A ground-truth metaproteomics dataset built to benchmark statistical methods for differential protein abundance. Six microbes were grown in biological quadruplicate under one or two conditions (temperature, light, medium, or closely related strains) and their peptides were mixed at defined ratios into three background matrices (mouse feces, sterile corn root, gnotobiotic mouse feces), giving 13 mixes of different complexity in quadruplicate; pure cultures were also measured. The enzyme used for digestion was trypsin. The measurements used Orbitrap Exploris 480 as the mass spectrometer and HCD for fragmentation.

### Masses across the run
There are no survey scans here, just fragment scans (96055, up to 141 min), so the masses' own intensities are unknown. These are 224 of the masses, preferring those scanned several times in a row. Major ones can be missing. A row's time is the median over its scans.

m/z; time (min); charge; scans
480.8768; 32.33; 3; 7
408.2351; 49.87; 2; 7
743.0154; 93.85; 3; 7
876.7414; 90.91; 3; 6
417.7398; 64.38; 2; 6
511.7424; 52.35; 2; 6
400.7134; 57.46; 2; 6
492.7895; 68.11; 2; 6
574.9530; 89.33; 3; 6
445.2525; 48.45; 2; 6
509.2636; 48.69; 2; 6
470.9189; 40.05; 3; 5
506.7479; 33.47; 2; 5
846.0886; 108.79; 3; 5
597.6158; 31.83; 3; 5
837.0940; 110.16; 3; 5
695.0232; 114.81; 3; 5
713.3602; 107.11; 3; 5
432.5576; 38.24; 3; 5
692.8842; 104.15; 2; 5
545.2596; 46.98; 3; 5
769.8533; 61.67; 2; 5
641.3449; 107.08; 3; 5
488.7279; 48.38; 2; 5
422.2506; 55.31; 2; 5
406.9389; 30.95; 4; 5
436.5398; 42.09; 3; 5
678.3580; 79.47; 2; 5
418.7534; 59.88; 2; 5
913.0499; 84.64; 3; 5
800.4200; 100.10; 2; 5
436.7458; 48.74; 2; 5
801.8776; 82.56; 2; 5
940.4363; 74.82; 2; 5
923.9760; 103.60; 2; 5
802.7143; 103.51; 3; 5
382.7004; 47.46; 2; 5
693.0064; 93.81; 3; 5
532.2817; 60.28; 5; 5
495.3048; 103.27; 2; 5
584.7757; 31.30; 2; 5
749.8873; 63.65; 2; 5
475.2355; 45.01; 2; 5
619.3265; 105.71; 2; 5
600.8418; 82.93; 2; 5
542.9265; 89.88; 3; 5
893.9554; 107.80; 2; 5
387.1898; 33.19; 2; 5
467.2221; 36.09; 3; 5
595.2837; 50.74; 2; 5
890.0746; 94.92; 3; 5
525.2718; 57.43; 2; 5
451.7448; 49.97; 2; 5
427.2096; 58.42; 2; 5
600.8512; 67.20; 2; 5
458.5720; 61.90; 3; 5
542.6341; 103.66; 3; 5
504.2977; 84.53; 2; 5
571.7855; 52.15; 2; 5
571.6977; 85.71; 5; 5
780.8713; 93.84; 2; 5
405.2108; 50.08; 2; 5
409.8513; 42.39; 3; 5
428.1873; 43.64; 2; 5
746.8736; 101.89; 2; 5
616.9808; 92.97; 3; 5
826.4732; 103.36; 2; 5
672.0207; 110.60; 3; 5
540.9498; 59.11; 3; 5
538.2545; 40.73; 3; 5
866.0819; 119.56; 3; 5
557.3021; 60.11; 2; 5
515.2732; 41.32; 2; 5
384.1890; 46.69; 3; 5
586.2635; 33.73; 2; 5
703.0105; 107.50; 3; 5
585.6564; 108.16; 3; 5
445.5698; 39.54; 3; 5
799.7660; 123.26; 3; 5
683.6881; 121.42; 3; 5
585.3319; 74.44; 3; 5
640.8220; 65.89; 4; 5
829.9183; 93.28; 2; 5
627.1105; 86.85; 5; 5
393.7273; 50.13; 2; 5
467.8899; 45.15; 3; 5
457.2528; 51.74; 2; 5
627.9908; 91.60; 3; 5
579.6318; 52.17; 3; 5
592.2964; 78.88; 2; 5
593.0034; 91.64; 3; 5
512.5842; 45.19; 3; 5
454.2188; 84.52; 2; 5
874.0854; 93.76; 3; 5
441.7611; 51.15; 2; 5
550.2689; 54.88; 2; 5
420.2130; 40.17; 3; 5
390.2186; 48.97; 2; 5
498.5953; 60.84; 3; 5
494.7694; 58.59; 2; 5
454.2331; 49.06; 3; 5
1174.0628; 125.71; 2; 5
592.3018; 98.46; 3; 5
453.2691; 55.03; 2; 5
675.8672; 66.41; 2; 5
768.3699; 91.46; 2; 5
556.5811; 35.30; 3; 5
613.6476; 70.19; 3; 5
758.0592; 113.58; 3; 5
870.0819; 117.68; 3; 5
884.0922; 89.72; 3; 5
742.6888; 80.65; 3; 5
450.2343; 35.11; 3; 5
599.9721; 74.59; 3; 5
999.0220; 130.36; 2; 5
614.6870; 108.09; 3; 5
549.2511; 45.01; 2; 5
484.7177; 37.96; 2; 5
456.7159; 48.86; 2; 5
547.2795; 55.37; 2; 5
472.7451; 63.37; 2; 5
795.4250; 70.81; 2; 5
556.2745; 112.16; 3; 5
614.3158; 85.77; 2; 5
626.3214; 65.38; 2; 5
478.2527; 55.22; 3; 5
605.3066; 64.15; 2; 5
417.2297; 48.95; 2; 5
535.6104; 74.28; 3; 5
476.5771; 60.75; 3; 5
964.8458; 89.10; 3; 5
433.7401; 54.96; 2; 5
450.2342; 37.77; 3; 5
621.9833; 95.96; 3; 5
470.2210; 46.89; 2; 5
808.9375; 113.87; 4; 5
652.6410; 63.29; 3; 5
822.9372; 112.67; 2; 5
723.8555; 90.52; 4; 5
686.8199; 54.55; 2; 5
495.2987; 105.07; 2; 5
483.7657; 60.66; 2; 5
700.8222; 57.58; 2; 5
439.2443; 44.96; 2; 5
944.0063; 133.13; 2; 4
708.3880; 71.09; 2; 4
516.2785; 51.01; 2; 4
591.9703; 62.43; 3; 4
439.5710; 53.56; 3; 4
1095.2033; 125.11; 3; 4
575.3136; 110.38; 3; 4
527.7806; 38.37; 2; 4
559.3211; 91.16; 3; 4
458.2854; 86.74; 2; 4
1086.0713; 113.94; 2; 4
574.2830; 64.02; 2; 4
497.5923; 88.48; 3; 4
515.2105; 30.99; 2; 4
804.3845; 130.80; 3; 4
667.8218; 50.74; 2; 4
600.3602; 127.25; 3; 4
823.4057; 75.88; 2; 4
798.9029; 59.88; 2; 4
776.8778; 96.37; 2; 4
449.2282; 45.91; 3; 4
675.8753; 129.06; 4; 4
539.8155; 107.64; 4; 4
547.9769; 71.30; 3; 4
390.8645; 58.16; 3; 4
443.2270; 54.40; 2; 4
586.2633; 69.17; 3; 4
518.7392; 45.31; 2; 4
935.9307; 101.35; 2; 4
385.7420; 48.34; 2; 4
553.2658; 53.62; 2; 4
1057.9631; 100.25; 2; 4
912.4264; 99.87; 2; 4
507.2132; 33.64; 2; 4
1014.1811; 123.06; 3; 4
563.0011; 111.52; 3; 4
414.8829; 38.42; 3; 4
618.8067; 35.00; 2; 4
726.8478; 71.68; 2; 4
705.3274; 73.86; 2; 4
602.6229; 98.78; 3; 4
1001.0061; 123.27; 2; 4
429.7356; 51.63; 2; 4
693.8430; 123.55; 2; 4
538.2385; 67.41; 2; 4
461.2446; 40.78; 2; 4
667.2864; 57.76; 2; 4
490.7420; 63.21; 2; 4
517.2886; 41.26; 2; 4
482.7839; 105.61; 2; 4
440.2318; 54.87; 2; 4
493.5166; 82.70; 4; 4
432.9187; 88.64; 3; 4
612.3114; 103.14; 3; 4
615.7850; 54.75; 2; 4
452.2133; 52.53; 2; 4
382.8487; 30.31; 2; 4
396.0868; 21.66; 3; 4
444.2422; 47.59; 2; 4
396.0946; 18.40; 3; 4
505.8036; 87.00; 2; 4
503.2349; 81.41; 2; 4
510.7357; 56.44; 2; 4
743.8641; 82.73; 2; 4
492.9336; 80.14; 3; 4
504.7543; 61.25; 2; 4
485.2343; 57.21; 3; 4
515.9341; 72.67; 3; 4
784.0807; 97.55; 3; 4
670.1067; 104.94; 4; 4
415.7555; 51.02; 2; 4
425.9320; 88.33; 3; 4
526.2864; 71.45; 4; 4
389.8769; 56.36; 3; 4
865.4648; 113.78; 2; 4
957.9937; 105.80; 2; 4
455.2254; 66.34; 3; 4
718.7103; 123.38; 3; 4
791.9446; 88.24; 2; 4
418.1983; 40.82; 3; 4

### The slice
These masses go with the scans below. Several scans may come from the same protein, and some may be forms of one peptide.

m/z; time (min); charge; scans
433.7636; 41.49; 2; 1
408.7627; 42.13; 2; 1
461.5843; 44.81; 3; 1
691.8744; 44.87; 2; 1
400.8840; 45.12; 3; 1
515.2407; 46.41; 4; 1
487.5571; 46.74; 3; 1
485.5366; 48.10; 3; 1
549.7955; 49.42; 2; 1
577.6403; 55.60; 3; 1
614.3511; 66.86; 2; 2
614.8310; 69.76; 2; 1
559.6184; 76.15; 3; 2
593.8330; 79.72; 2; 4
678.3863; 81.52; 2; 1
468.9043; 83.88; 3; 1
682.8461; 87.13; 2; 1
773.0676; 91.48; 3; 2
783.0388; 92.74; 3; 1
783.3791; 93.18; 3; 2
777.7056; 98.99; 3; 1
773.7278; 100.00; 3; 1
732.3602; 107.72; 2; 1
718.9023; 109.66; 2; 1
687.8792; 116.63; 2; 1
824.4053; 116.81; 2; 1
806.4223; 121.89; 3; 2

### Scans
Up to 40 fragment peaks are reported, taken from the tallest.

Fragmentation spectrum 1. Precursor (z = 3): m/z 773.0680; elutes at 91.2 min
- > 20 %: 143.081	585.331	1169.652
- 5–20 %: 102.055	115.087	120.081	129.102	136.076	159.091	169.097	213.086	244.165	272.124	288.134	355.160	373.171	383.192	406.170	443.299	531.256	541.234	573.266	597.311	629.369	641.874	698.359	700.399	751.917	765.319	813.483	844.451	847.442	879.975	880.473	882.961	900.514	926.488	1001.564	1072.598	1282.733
Assigned peaks: 102.055 imm(E) | 115.087 a2 | 129.102 y1-H2O | 136.076 imm(Y) | 143.081 b2 | 159.091 imm(W) | 169.097 internal PA | 244.165 y2 | 272.124 b3 | 288.134 internal TW | 355.160 b4-H2O | 373.171 b4 | 406.170 internal NAGY | 443.299 y4 | 541.234 b5-H2O | 585.331 y12²⁺ | 629.369 y6 | 641.874 y13²⁺ | 700.399 y7 | 751.917 y15²⁺ | 813.483 y8 | 844.451 y17²⁺ | 879.975 y18²⁺ | 880.473 y18²⁺+i | 900.514 y9 | 1001.564 y10 | 1072.598 y11 | 1169.652 y12 | 1282.733 y13
Ranked matches: {"AAETWANAGYLPATSLAADAKPK": "99%"}
From: Substrate binding component of ABC transporter (RL1657, Q1MIQ8, Rhizobium johnstonii)

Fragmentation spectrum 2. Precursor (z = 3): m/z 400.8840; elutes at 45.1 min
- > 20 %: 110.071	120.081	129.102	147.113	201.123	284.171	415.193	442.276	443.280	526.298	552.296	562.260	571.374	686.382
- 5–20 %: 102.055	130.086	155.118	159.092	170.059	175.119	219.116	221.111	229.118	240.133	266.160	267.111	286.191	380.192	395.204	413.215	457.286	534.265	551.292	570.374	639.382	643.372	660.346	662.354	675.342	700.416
Assigned peaks: 102.055 imm(E) | 110.071 imm(H) | 120.081 imm(F) | 129.102 y1-H2O | 130.086 y1-NH3 | 147.113 y1 | 266.160 y2-H2O | 284.171 y2 | 380.192 internal LEH | 395.204 precursor-NH3³⁺ | 413.215 y3 | 415.193 b3 | 526.298 y4 | 534.265 a4 | 562.260 b4 | 639.382 y5 | 675.342 b5
Ranked matches: {"REEFLLEHK": "99%"}
From: Heme chaperone HemW (hemN2, Q1MMD4, Rhizobium johnstonii)

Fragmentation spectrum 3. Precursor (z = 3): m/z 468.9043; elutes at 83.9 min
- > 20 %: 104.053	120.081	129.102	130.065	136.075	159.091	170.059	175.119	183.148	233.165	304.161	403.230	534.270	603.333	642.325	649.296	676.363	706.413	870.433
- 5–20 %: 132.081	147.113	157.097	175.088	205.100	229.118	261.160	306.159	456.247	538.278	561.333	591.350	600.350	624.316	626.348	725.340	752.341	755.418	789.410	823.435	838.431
Assigned peaks: 104.053 imm(M) | 159.091 imm(W) | 175.119 y1 | 229.118 internal LD | 304.161 y2 | 403.230 y3 | 456.247 b4 | 534.270 y4 | 624.316 b5-H2O | 642.325 b5 | 649.296 y5 | 870.433 b7
Ranked matches: {"KPETWLDMVER at M+1": "99%"}
From: Heme chaperone HemW (hemN2, Q1MMD4, Rhizobium johnstonii)

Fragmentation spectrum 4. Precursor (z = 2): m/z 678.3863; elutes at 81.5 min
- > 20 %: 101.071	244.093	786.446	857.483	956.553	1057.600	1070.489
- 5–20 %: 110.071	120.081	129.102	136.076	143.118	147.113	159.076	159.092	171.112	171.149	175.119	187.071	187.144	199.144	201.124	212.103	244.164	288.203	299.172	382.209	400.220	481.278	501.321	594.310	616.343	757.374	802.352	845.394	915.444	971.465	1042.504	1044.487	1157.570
Assigned peaks: 101.071 imm(Q) | 143.118 a2 | 171.112 b2 | 175.119 y1 | 201.124 internal TV | 288.203 y2 | 299.172 b3 | 382.209 b4-H2O | 400.220 b4 | 481.278 b5-H2O | 616.343 y5 | 786.446 y7 | 857.483 y8 | 956.553 y9 | 1057.600 y10
Ranked matches: {"VAQTVAGLDVNIR": "50%", "VAQTVAGIDVNIR": "50%"}
Leucine and isoleucine cannot be told apart here.
From: GTP pyrophosphokinase rsh (relA, Q1MJ59, Rhizobium johnstonii)

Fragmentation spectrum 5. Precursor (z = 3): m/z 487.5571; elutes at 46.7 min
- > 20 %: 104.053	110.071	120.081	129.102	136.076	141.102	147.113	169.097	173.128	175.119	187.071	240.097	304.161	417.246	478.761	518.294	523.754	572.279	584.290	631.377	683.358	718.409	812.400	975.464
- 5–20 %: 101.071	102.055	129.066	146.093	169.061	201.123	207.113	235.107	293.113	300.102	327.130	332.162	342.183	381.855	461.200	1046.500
Assigned peaks: 102.055 a1 | 104.053 imm(M) | 110.071 imm(H) | 136.076 imm(Y) | 141.102 internal PA-CO | 169.061 b2-H2O | 169.097 internal PA | 175.119 y1 | 187.071 b2 | 207.113 internal AY-CO | 235.107 internal AY | 293.113 internal YE | 300.102 b3-H2O | 332.162 internal PAY | 342.183 y6²⁺ | 381.855 y10³⁺ | 461.200 internal PAYE | 523.754 y9²⁺ | 572.279 y10²⁺ | 584.290 y5 | 683.358 y6 | 812.400 y7 | 975.464 y8 | 1046.500 y9
Ranked matches: {"EGMPAYEVSNHAR": "99%"}
From: Heme chaperone HemW (hemN2, Q1MMD4, Rhizobium johnstonii)

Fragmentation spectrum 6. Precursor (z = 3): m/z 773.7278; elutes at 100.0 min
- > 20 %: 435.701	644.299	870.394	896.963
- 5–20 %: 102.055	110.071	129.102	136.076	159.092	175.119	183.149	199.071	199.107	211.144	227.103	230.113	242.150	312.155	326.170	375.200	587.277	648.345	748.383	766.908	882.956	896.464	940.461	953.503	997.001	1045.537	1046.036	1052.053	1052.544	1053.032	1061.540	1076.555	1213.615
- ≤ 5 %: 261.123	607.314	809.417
Assigned peaks: 110.071 imm(H) | 129.102 y1-H2O | 136.076 imm(Y) | 230.113 b3 | 607.314 y12²⁺ | 748.383 y8 | 809.417 y16²⁺ | 882.956 y17²⁺ | 940.461 y18²⁺ | 997.001 y19²⁺ | 1045.537 y20²⁺ | 1046.036 y20²⁺+i | 1076.555 y11 | 1213.615 y12
Ranked matches: {"GATPIDFAYAVHTNIGDTTVGAK": "90%"}
From: GTP pyrophosphokinase rsh (relA, Q1MJ59, Rhizobium johnstonii)
Probably mixed in: LQLEKEFGDKIETPYLESVPEGPDAER, charge 4, m/z 773.14; its peaks: 175.119 y1 | 242.150 b2 | 375.200 y3 | 587.277 y5 | 644.299 y6 | 870.394 y8

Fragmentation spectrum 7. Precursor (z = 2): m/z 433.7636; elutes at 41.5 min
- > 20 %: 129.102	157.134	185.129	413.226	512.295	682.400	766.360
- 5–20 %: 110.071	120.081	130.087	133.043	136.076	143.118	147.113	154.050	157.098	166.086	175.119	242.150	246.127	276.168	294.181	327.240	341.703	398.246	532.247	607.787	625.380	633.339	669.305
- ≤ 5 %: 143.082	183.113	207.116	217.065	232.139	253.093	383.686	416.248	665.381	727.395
Assigned peaks: 110.071 imm(H) | 157.134 a2 | 175.119 y1 | 185.129 b2 | 242.150 b3 | 276.168 y2 | 341.703 y6²⁺ | 398.246 y7²⁺ | 413.226 y3 | 512.295 y4 | 625.380 y5 | 682.400 y6
Ranked matches: {"ALGIVHTR": "99%"}
From: GTP pyrophosphokinase rsh (relA, Q1MJ59, Rhizobium johnstonii)

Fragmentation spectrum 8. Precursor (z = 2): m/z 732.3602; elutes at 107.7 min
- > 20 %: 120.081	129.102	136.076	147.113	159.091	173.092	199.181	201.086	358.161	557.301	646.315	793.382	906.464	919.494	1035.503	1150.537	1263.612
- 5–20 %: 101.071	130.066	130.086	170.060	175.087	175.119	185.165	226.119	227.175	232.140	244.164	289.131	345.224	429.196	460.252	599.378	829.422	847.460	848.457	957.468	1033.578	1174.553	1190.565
Assigned peaks: 120.081 imm(F) | 173.092 a2 | 175.119 y1 | 201.086 b2 | 232.140 y2 | 345.224 y3 | 358.161 internal EID | 429.196 b4 | 460.252 y4 | 646.315 y6 | 793.382 y7 | 906.464 y8 | 1035.503 y9 | 1150.537 y10 | 1263.612 y11
Ranked matches: {"AEIDELFGEDIGR": "90%"}
From: GTP pyrophosphokinase rsh (relA, Q1MJ59, Rhizobium johnstonii)

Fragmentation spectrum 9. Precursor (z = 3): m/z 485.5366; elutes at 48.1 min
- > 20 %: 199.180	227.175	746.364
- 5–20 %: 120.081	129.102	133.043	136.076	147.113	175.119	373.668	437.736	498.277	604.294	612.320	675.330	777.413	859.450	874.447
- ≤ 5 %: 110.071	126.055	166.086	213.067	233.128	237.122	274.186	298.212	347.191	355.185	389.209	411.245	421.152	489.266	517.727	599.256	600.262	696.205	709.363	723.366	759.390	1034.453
Assigned peaks: 110.071 imm(H) | 120.081 imm(F) | 133.043 a1 | 136.076 imm(Y) | 175.119 y1 | 274.186 y2 | 411.245 y3 | 421.152 b3 | 498.277 y4 | 517.727 y8²⁺ | 599.256 y9²⁺ | 612.320 y5 | 696.205 b5 | 759.390 y6 | 1034.453 y8
Ranked matches: {"C(cam)PYC(cam)DFNSHVR": "99%"}
From: Heme chaperone HemW (hemN2, Q1MMD4, Rhizobium johnstonii)

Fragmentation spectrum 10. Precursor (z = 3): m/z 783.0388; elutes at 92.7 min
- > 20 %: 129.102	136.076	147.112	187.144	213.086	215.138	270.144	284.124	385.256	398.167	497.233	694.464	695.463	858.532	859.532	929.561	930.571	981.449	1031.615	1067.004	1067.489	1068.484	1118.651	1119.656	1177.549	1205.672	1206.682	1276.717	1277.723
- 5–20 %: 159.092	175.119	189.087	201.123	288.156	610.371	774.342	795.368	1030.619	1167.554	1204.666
Assigned peaks: 129.102 y1-H2O | 136.076 imm(Y) | 147.112 y1 | 159.092 imm(W) | 187.144 a2 | 215.138 b2 | 497.233 b5-NH3 | 1067.004 y19²⁺ | 1177.549 y10
Ranked matches: {"TLNANDALGHYPDWSSPTM(ox)LK": "60%"}
From: Substrate binding component of ABC transporter (RL1657, Q1MIQ8, Rhizobium johnstonii), if the peptide is right

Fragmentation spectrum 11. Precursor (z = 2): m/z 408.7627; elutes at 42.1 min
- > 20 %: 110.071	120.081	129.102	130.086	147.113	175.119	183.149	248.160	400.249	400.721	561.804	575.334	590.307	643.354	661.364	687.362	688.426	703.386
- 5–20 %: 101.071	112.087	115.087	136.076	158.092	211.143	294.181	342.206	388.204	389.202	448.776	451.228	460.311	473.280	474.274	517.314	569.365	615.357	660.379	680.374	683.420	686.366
Assigned peaks: 129.102 y1-H2O | 130.086 y1-NH3 | 147.113 y1 | 248.160 y2 | 400.249 precursor-NH3²⁺ | 460.311 y4 | 569.365 b5 | 575.334 y5 | 688.426 y6
Ranked matches: {"KLDLVTK": "90%"}
From: GTP pyrophosphokinase rsh (relA, Q1MJ59, Rhizobium johnstonii)

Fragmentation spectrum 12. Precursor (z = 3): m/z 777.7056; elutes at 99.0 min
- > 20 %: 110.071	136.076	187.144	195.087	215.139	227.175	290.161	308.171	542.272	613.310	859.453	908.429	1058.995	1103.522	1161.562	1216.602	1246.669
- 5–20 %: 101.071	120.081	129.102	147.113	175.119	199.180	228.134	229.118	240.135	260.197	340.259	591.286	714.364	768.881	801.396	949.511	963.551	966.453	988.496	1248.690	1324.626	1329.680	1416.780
Assigned peaks: 110.071 imm(H) | 129.102 y1-H2O | 136.076 imm(Y) | 147.113 y1 | 187.144 a2 | 215.139 b2 | 260.197 y2 | 966.453 y17²⁺ | 1058.995 y19²⁺ | 1161.562 y10 | 1324.626 y11
Ranked matches: {"TLNANDALGHYPDWSSPTMLK": "90%"}
From: Substrate binding component of ABC transporter (RL1657, Q1MIQ8, Rhizobium johnstonii)
Probably mixed in: HGLPADGVLGEFTLK, charge 2, m/z 777.42; its peaks: 195.087 b2 | 308.171 b3 | 591.286 b6 | 963.551 y9 | 1246.669 y12 | 1416.780 y14

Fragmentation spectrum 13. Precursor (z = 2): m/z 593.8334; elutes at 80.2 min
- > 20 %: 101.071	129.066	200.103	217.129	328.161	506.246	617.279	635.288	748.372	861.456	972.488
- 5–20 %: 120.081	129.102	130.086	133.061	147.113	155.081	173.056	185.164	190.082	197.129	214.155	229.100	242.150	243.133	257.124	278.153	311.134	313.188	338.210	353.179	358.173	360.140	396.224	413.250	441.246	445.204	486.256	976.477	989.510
Assigned peaks: 101.071 a1 | 129.102 y1-H2O | 130.086 y1-NH3 | 147.113 y1 | 214.155 a2 | 242.150 b2 | 278.153 y2
Ranked matches: {"QLNQLLAQMK": "90%"}
From: GTP pyrophosphokinase rsh (relA, Q1MJ59, Rhizobium johnstonii)
Probably mixed in: AGAQLLEPMMK, charge 2, m/z 594.81; its peaks: 129.066 b2 | 200.103 b3 | 328.161 b4 | 441.246 b5 | 506.246 y4 | 635.288 y5 | 748.372 y6 | 861.456 y7 | 989.510 y8

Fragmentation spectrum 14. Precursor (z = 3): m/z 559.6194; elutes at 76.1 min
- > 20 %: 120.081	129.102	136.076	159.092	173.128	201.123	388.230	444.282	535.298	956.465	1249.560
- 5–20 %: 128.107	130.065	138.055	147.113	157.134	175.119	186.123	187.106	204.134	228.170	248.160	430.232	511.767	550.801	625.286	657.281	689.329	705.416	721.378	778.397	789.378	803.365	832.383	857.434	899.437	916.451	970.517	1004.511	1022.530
Assigned peaks: 120.081 imm(F) | 159.092 imm(W) | 173.128 a2 | 175.119 y1 | 201.123 b2 | 228.170 internal VK | 388.230 y3 | 535.298 y4 | 625.286 y11²⁺ | 689.329 y12²⁺ | 721.378 y5 | 778.397 y6 | 956.465 b10 | 1249.560 y11
Ranked matches: {"VTVKPSGDDGWFNVR": "99%"}
From: GTP pyrophosphokinase rsh (relA, Q1MJ59, Rhizobium johnstonii)

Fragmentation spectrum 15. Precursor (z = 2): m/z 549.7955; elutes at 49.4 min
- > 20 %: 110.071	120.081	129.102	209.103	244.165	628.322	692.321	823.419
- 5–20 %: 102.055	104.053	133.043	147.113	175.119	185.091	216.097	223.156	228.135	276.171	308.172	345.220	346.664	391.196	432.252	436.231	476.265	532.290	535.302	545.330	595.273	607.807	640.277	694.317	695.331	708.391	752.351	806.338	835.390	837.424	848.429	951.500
Assigned peaks: 120.081 imm(F) | 129.102 y1-H2O | 147.113 y1 | 244.165 y2 | 276.171 b2 | 345.220 y3 | 391.196 b3 | 432.252 y4 | 476.265 y8²⁺ | 545.330 y5 | 708.391 y6 | 823.419 y7 | 837.424 b7-H2O | 951.500 y8
Ranked matches: {"FKDYISTPK": "99%"}
From: GTP pyrophosphokinase rsh (relA, Q1MJ59, Rhizobium johnstonii)
Probably mixed in: AHVQVC(cam)GTTPC(cam)M(ox)LR, charge 3, m/z 549.25; its peaks: 175.119 y1 | 209.103 b2 | 308.172 b3 | 436.231 b4 | 535.302 b5 | 595.273 y4 | 692.321 y5 | 695.331 b6 | 752.351 b7

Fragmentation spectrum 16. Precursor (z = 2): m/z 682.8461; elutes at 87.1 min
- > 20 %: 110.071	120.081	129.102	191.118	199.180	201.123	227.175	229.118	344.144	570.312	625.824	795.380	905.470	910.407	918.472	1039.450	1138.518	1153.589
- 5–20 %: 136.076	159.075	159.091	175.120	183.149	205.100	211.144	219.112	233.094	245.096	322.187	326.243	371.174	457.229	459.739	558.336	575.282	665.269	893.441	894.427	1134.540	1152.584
Assigned peaks: 136.076 imm(Y) | 175.120 y1 | 183.149 internal IP-CO | 199.180 a2 | 201.123 internal VE-CO | 211.144 internal IP | 227.175 b2 | 229.118 internal VE | 326.243 b3 | 344.144 internal VED | 457.229 internal IVED | 570.312 b5 | 665.269 y5-NH3 | 795.380 y6 | 910.407 y7 | 1039.450 y8 | 1138.518 y9
Ranked matches: {"LIVEDIPSC(cam)YR": "99%"}
From: GTP pyrophosphokinase rsh (relA, Q1MJ59, Rhizobium johnstonii)

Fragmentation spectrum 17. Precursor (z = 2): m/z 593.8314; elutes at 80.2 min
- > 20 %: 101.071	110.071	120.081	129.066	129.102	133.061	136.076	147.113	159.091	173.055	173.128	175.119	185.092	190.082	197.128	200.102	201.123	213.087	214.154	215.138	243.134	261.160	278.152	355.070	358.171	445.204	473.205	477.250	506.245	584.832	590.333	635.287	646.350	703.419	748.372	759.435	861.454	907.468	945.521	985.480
Assigned peaks: 101.071 a1 | 129.102 y1-H2O | 147.113 y1 | 214.154 a2 | 278.152 y2 | 477.250 y4 | 584.832 precursor-H2O²⁺ | 590.333 y5 | 703.419 y6 | 945.521 y8
Ranked matches: {"QLNQLLAQMK": "99%"}
From: GTP pyrophosphokinase rsh (relA, Q1MJ59, Rhizobium johnstonii)
Probably mixed in: AGAQLLEPMMK, charge 2, m/z 594.81; its peaks: 129.066 b2 | 200.102 b3 | 506.245 y4 | 635.287 y5 | 748.372 y6 | 861.454 y7

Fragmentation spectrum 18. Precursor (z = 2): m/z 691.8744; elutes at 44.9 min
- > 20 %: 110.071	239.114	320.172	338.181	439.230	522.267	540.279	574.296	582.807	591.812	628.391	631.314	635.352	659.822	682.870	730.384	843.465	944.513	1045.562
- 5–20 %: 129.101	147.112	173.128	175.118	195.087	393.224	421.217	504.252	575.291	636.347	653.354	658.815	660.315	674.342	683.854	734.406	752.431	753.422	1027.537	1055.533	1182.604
Assigned peaks: 110.071 imm(H) | 173.128 a2 | 175.118 y1 | 239.114 internal HT | 320.172 b3-H2O | 338.181 b3 | 421.217 b4-H2O | 439.230 b4 | 522.267 b5-H2O | 540.279 b5 | 574.296 y5 | 582.807 y11-H2O²⁺ | 591.812 y11²⁺ | 631.314 y6 | 635.352 b6-H2O | 653.354 b6 | 682.870 precursor-H2O²⁺ | 730.384 y7 | 734.406 b7-H2O | 752.431 b7 | 843.465 y8 | 944.513 y9 | 1027.537 y10-H2O | 1045.562 y10 | 1182.604 y11
Ranked matches: {"SLHTTIVGPSSQR": "99%"}
From: GTP pyrophosphokinase rsh (relA, Q1MJ59, Rhizobium johnstonii)

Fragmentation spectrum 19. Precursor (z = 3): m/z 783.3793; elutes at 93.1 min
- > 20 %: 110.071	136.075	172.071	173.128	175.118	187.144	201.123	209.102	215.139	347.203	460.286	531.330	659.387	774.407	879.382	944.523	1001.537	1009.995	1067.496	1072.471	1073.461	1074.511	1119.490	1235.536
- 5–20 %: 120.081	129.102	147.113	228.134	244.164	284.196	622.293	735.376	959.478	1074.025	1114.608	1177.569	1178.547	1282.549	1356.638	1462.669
Assigned peaks: 120.081 imm(F) | 173.128 a2 | 175.118 y1 | 201.123 b2 | 284.196 internal LIG | 622.293 y5 | 735.376 y6 | 1009.995 y19²⁺ | 1074.511 y20²⁺
Ranked matches: {"TVETNADGRVDGGPMLIGENFR": "90%"}

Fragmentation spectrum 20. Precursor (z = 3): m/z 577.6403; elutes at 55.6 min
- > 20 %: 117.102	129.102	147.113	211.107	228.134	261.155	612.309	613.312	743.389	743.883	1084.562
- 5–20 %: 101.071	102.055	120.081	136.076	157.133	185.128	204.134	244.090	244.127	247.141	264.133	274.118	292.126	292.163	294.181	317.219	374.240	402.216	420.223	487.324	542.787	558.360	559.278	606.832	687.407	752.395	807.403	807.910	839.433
Assigned peaks: 101.071 imm(Q) | 102.055 imm(E) | 129.102 y1-H2O | 136.076 imm(Y) | 147.113 y1 | 157.133 internal AL-CO | 185.128 internal AL | 211.107 b2-NH3 | 228.134 b2 | 244.127 y2-NH3 | 261.155 y2 | 292.163 internal YK | 374.240 y3 | 420.223 internal QYK | 487.324 y4 | 542.787 y10²⁺ | 558.360 y5 | 606.832 y11²⁺ | 687.407 y6 | 743.389 y13-H2O²⁺ | 743.883 y13-NH3²⁺ | 752.395 y13²⁺ | 807.910 y14-NH3²⁺ | 1084.562 y10
Ranked matches: {"VQQYKPDANEALLNK": "99%"}
From: GTP pyrophosphokinase rsh (relA, Q1MJ59, Rhizobium johnstonii)

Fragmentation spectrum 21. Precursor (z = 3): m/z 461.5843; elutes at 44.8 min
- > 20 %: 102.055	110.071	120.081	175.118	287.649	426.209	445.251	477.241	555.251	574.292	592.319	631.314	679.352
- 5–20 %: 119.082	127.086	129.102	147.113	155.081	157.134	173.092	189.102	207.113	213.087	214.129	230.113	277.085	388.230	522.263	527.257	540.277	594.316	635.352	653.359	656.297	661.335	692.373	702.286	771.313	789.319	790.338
Same neutral mass as scan 18, in a different charge state and at about the same time. The peaks in common include that scan's b5, b6, y1, y5 and y6.
Assigned peaks: 110.071 imm(H) | 175.118 y1 | 287.649 y5²⁺ | 477.241 y4 | 522.263 b5-H2O | 540.277 b5 | 574.292 y5 | 631.314 y6 | 635.352 b6-H2O | 653.359 b6
Ranked matches: {"SLHTTIVGPSSQR": "99%"}
From: GTP pyrophosphokinase rsh (relA, Q1MJ59, Rhizobium johnstonii)
Probably mixed in: RGPDEM(ox)SFGNVR, charge 3, m/z 460.88; its peaks: 214.129 b2 | 388.230 y3 | 426.209 b4 | 445.251 y4 | 555.251 b5 | 592.319 y5 | 679.352 y6 | 702.286 b6 | 789.319 b7

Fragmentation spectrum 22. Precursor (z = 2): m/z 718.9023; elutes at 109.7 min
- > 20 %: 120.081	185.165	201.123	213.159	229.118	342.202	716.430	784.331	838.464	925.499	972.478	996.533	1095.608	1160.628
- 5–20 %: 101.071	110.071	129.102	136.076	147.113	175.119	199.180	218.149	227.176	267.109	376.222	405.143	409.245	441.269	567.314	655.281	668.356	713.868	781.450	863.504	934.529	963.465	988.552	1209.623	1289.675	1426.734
Assigned peaks: 129.102 y1-H2O | 136.076 imm(Y) | 147.113 y1 | 199.180 internal LL-CO | 201.123 a2 | 227.176 internal LL | 229.118 b2 | 342.202 b3 | 409.245 y3 | 441.269 b4 | 567.314 y5 | 668.356 y6 | 781.450 y7 | 838.464 y8 | 925.499 y9 | 996.533 y10 | 1095.608 y11
Ranked matches: {"DLLVASGLTSAYVK": "99%"}
From: GTP pyrophosphokinase rsh (relA, Q1MJ59, Rhizobium johnstonii)
Probably mixed in: VLSDMAIHEPEAFGALVSAAK, charge 3, m/z 719.37; its peaks: 213.159 b2 | 218.149 y2 | 376.222 y4 | 716.430 y8 | 934.529 y10 | 1160.628 y12 | 1289.675 y13 | 1426.734 y14

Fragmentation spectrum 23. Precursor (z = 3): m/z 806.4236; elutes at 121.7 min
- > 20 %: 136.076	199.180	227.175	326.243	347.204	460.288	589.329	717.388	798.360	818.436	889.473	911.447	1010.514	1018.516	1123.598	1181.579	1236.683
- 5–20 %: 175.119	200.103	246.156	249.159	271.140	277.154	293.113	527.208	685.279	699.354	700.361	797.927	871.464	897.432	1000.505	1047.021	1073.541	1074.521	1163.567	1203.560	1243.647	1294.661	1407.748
Assigned peaks: 136.076 imm(Y) | 175.119 y1 | 199.180 a2 | 227.175 b2 | 246.156 y2 | 249.159 internal LY-CO | 277.154 internal LY | 293.113 internal YE | 326.243 b3 | 347.204 y3 | 460.288 y4 | 527.208 internal PDGEQ | 589.329 y5 | 700.361 y6-NH3 | 717.388 y6 | 818.436 y7 | 871.464 y8-H2O | 889.473 y8 | 1000.505 y9-H2O | 1010.514 b10 | 1018.516 y9 | 1123.598 b11 | 1163.567 y10-H2O | 1181.579 y10 | 1236.683 b12 | 1294.661 y11 | 1407.748 y12
Ranked matches: {"LIVPDGEQSALLYEATQEITAR": "99%"}
From: Heme chaperone HemW (hemN2, Q1MMD4, Rhizobium johnstonii)

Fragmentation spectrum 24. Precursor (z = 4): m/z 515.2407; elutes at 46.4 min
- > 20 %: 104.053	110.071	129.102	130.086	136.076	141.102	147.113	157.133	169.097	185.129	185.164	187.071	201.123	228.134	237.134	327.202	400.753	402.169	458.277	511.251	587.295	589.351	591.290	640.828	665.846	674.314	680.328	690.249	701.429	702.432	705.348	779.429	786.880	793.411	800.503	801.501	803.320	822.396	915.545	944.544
Against scan 5, this peptide measures about 597.28 Da heavier. Recurring here: scan 5's b2. Moved by the same mass, divided by the ion's charge: that scan's y6²⁺ to 640.828 (y12²⁺ here), y9²⁺ to 822.396 (y15²⁺ here).
Assigned peaks: 104.053 imm(M) | 110.071 imm(H) | 136.076 imm(Y) | 187.071 b2 | 591.290 y11²⁺ | 640.828 y12²⁺ | 705.348 y13²⁺ | 786.880 y14²⁺ | 822.396 y15²⁺
Ranked matches: {"EGMPAYEVSNHARPGAESR": "90%"}
From: Heme chaperone HemW (hemN2, Q1MMD4, Rhizobium johnstonii)

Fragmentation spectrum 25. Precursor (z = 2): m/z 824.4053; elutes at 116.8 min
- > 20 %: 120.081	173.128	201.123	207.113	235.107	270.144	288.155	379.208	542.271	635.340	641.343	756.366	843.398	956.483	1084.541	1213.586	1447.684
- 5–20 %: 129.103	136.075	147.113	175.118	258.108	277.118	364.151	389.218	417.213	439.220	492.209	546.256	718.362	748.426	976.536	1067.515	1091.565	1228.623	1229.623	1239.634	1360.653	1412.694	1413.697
Assigned peaks: 120.081 imm(F) | 136.075 imm(Y) | 173.128 a2 | 175.118 y1 | 201.123 b2 | 207.113 internal SF-CO | 235.107 internal SF | 258.108 internal EQ | 270.144 b3-H2O | 277.118 internal FE | 288.155 b3 | 364.151 internal SFE | 379.208 y3 | 417.213 b4-H2O | 492.209 internal SFEQ | 542.271 y4 | 546.256 b5-H2O | 641.343 y5 | 756.366 y6 | 843.398 y7 | 956.483 y8 | 1067.515 y9-NH3 | 1084.541 y9 | 1213.586 y10 | 1360.653 y11 | 1447.684 y12
Ranked matches: {"SLSFEQLSDVYGFR": "99%"}
From: GTP pyrophosphokinase rsh (relA, Q1MJ59, Rhizobium johnstonii)

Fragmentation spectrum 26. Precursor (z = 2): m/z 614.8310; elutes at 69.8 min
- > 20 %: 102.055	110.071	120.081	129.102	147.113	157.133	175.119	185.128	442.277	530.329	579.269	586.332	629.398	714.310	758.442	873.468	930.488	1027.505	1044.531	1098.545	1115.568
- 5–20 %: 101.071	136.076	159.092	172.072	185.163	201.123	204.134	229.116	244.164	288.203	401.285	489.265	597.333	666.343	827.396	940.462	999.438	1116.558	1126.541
Assigned peaks: 102.055 imm(E) | 157.133 a2 | 172.072 internal NG | 175.119 y1 | 185.128 b2 | 201.123 internal EV-CO | 229.116 internal EV | 288.203 y2 | 401.285 y3 | 530.329 y4 | 629.398 y5 | 758.442 y6 | 873.468 y7 | 930.488 y8 | 1027.505 y9-NH3 | 1044.531 y9 | 1098.545 y10-NH3 | 1115.568 y10
Ranked matches: {"LANGDEVEIIR": "99%"}
From: GTP pyrophosphokinase rsh (relA, Q1MJ59, Rhizobium johnstonii)

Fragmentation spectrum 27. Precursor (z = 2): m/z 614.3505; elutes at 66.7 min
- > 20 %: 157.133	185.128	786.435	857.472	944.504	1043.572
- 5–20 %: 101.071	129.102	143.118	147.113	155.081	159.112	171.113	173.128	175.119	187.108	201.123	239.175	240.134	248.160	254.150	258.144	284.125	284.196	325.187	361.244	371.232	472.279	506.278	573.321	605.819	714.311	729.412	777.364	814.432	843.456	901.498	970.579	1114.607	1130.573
Assigned peaks: 129.102 y1-H2O | 143.118 internal AV-CO | 147.113 y1 | 155.081 internal GP | 157.133 a2 | 159.112 internal VS-CO | 171.113 internal AV | 185.128 b2 | 187.108 internal VS | 240.134 internal AVS-H2O | 248.160 y2 | 254.150 internal GPV | 258.144 internal AVS | 284.196 b3 | 361.244 y3 | 371.232 b4 | 729.412 y7 | 786.435 y8 | 857.472 y9 | 944.504 y10 | 1043.572 y11 | 1114.607 y12
Ranked matches: {"LAVSAGDGPVITK": "99%"}
From: Substrate binding component of ABC transporter (RL1657, Q1MIQ8, Rhizobium johnstonii)

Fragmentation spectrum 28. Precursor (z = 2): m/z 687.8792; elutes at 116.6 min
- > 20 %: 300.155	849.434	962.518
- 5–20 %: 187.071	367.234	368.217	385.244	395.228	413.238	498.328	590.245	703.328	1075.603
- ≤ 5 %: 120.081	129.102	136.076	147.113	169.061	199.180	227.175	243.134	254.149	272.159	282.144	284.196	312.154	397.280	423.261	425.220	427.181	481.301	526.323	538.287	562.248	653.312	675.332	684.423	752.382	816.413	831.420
Assigned peaks: 129.102 y1-H2O | 136.076 imm(Y) | 147.113 y1 | 169.061 b2-H2O | 187.071 b2 | 199.180 internal LL-CO | 227.175 internal LL | 272.159 a3 | 282.144 b3-H2O | 284.196 internal GLL | 300.155 b3 | 312.154 internal PVD | 385.244 a4 | 395.228 b4-H2O | 397.280 internal GLLL | 413.238 b4 | 423.261 y3 | 425.220 y7²⁺ | 427.181 internal PVDD | 498.328 a5 | 526.323 b5 | 538.287 y4 | 590.245 internal PVDDY | 653.312 y5 | 703.328 internal PVDDYI | 752.382 y6 | 831.420 y7-H2O | 849.434 y7 | 962.518 y8 | 1075.603 y9
Ranked matches: {"EGLLLPVDDYIK": "99%"}
From: Substrate binding component of ABC transporter (RL1657, Q1MIQ8, Rhizobium johnstonii)

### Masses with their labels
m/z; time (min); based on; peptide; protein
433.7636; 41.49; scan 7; ALGIVHTR; relA
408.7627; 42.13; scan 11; KLDLVTK; relA
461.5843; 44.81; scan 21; SLHTTIVGPSSQR; relA
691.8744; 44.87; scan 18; SLHTTIVGPSSQR; relA
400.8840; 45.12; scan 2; REEFLLEHK; hemN2
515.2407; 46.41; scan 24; EGMPAYEVSNHARPGAESR; hemN2
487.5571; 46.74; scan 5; EGMPAYEVSNHAR; hemN2
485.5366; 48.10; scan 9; C(cam)PYC(cam)DFNSHVR; hemN2
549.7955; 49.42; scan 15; FKDYISTPK; relA
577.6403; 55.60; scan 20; VQQYKPDANEALLNK; relA
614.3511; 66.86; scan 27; LAVSAGDGPVITK; Substrate binding component of ABC transporter (Q1MIQ8)
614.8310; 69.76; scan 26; LANGDEVEIIR; relA
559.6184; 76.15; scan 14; VTVKPSGDDGWFNVR; relA
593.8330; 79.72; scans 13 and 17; QLNQLLAQMK; relA
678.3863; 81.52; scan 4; VAQTVAGLDVNIR (I or L uncertain); relA
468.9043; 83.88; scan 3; KPETWLDMVER at M+1; hemN2
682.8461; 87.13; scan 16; LIVEDIPSC(cam)YR; relA
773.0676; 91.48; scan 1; AAETWANAGYLPATSLAADAKPK; Substrate binding component of ABC transporter (Q1MIQ8)
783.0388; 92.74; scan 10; TLNANDALGHYPDWSSPTM(ox)LK (uncertain); Substrate binding component of ABC transporter (Q1MIQ8), if the peptide is right
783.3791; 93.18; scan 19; TVETNADGRVDGGPMLIGENFR; -
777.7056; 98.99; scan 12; TLNANDALGHYPDWSSPTMLK; Substrate binding component of ABC transporter (Q1MIQ8)
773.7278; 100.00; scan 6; GATPIDFAYAVHTNIGDTTVGAK; relA
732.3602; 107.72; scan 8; AEIDELFGEDIGR; relA
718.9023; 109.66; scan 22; DLLVASGLTSAYVK; relA
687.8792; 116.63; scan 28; EGLLLPVDDYIK; Substrate binding component of ABC transporter (Q1MIQ8)
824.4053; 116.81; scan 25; SLSFEQLSDVYGFR; relA
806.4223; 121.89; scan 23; LIVPDGEQSALLYEATQEITAR; hemN2

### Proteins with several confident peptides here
- Scans 1, 12, 27 and 28: 4 peptides of Substrate binding component of ABC transporter (RL1657, Q1MIQ8, Rhizobium johnstonii). These scans cover residues 88-100, 114-125, 354-376 and 390-410 of its 445 residues. Scan 10 may belong here too.
- Scans 2, 3, 5, 9, 23 and 24: 6 peptides of Heme chaperone HemW (hemN2, Q1MMD4, Rhizobium johnstonii). These scans cover residues 37-47, 229-269, 305-315 and 363-371 of its 400 residues.
- Scans 4, 6, 7, 8, 11, 13, 14, 15, 16, 17, 18, 20, 21, 22, 25 and 26: 14 peptides of GTP pyrophosphokinase rsh (relA, Q1MJ59, Rhizobium johnstonii). These scans cover residues 11-25, 83-95, 105-111, 222-235, 252-284, 292-300, 306-318, 408-430, 442-452, 553-567, 685-697 and 722-731 of its 744 residues.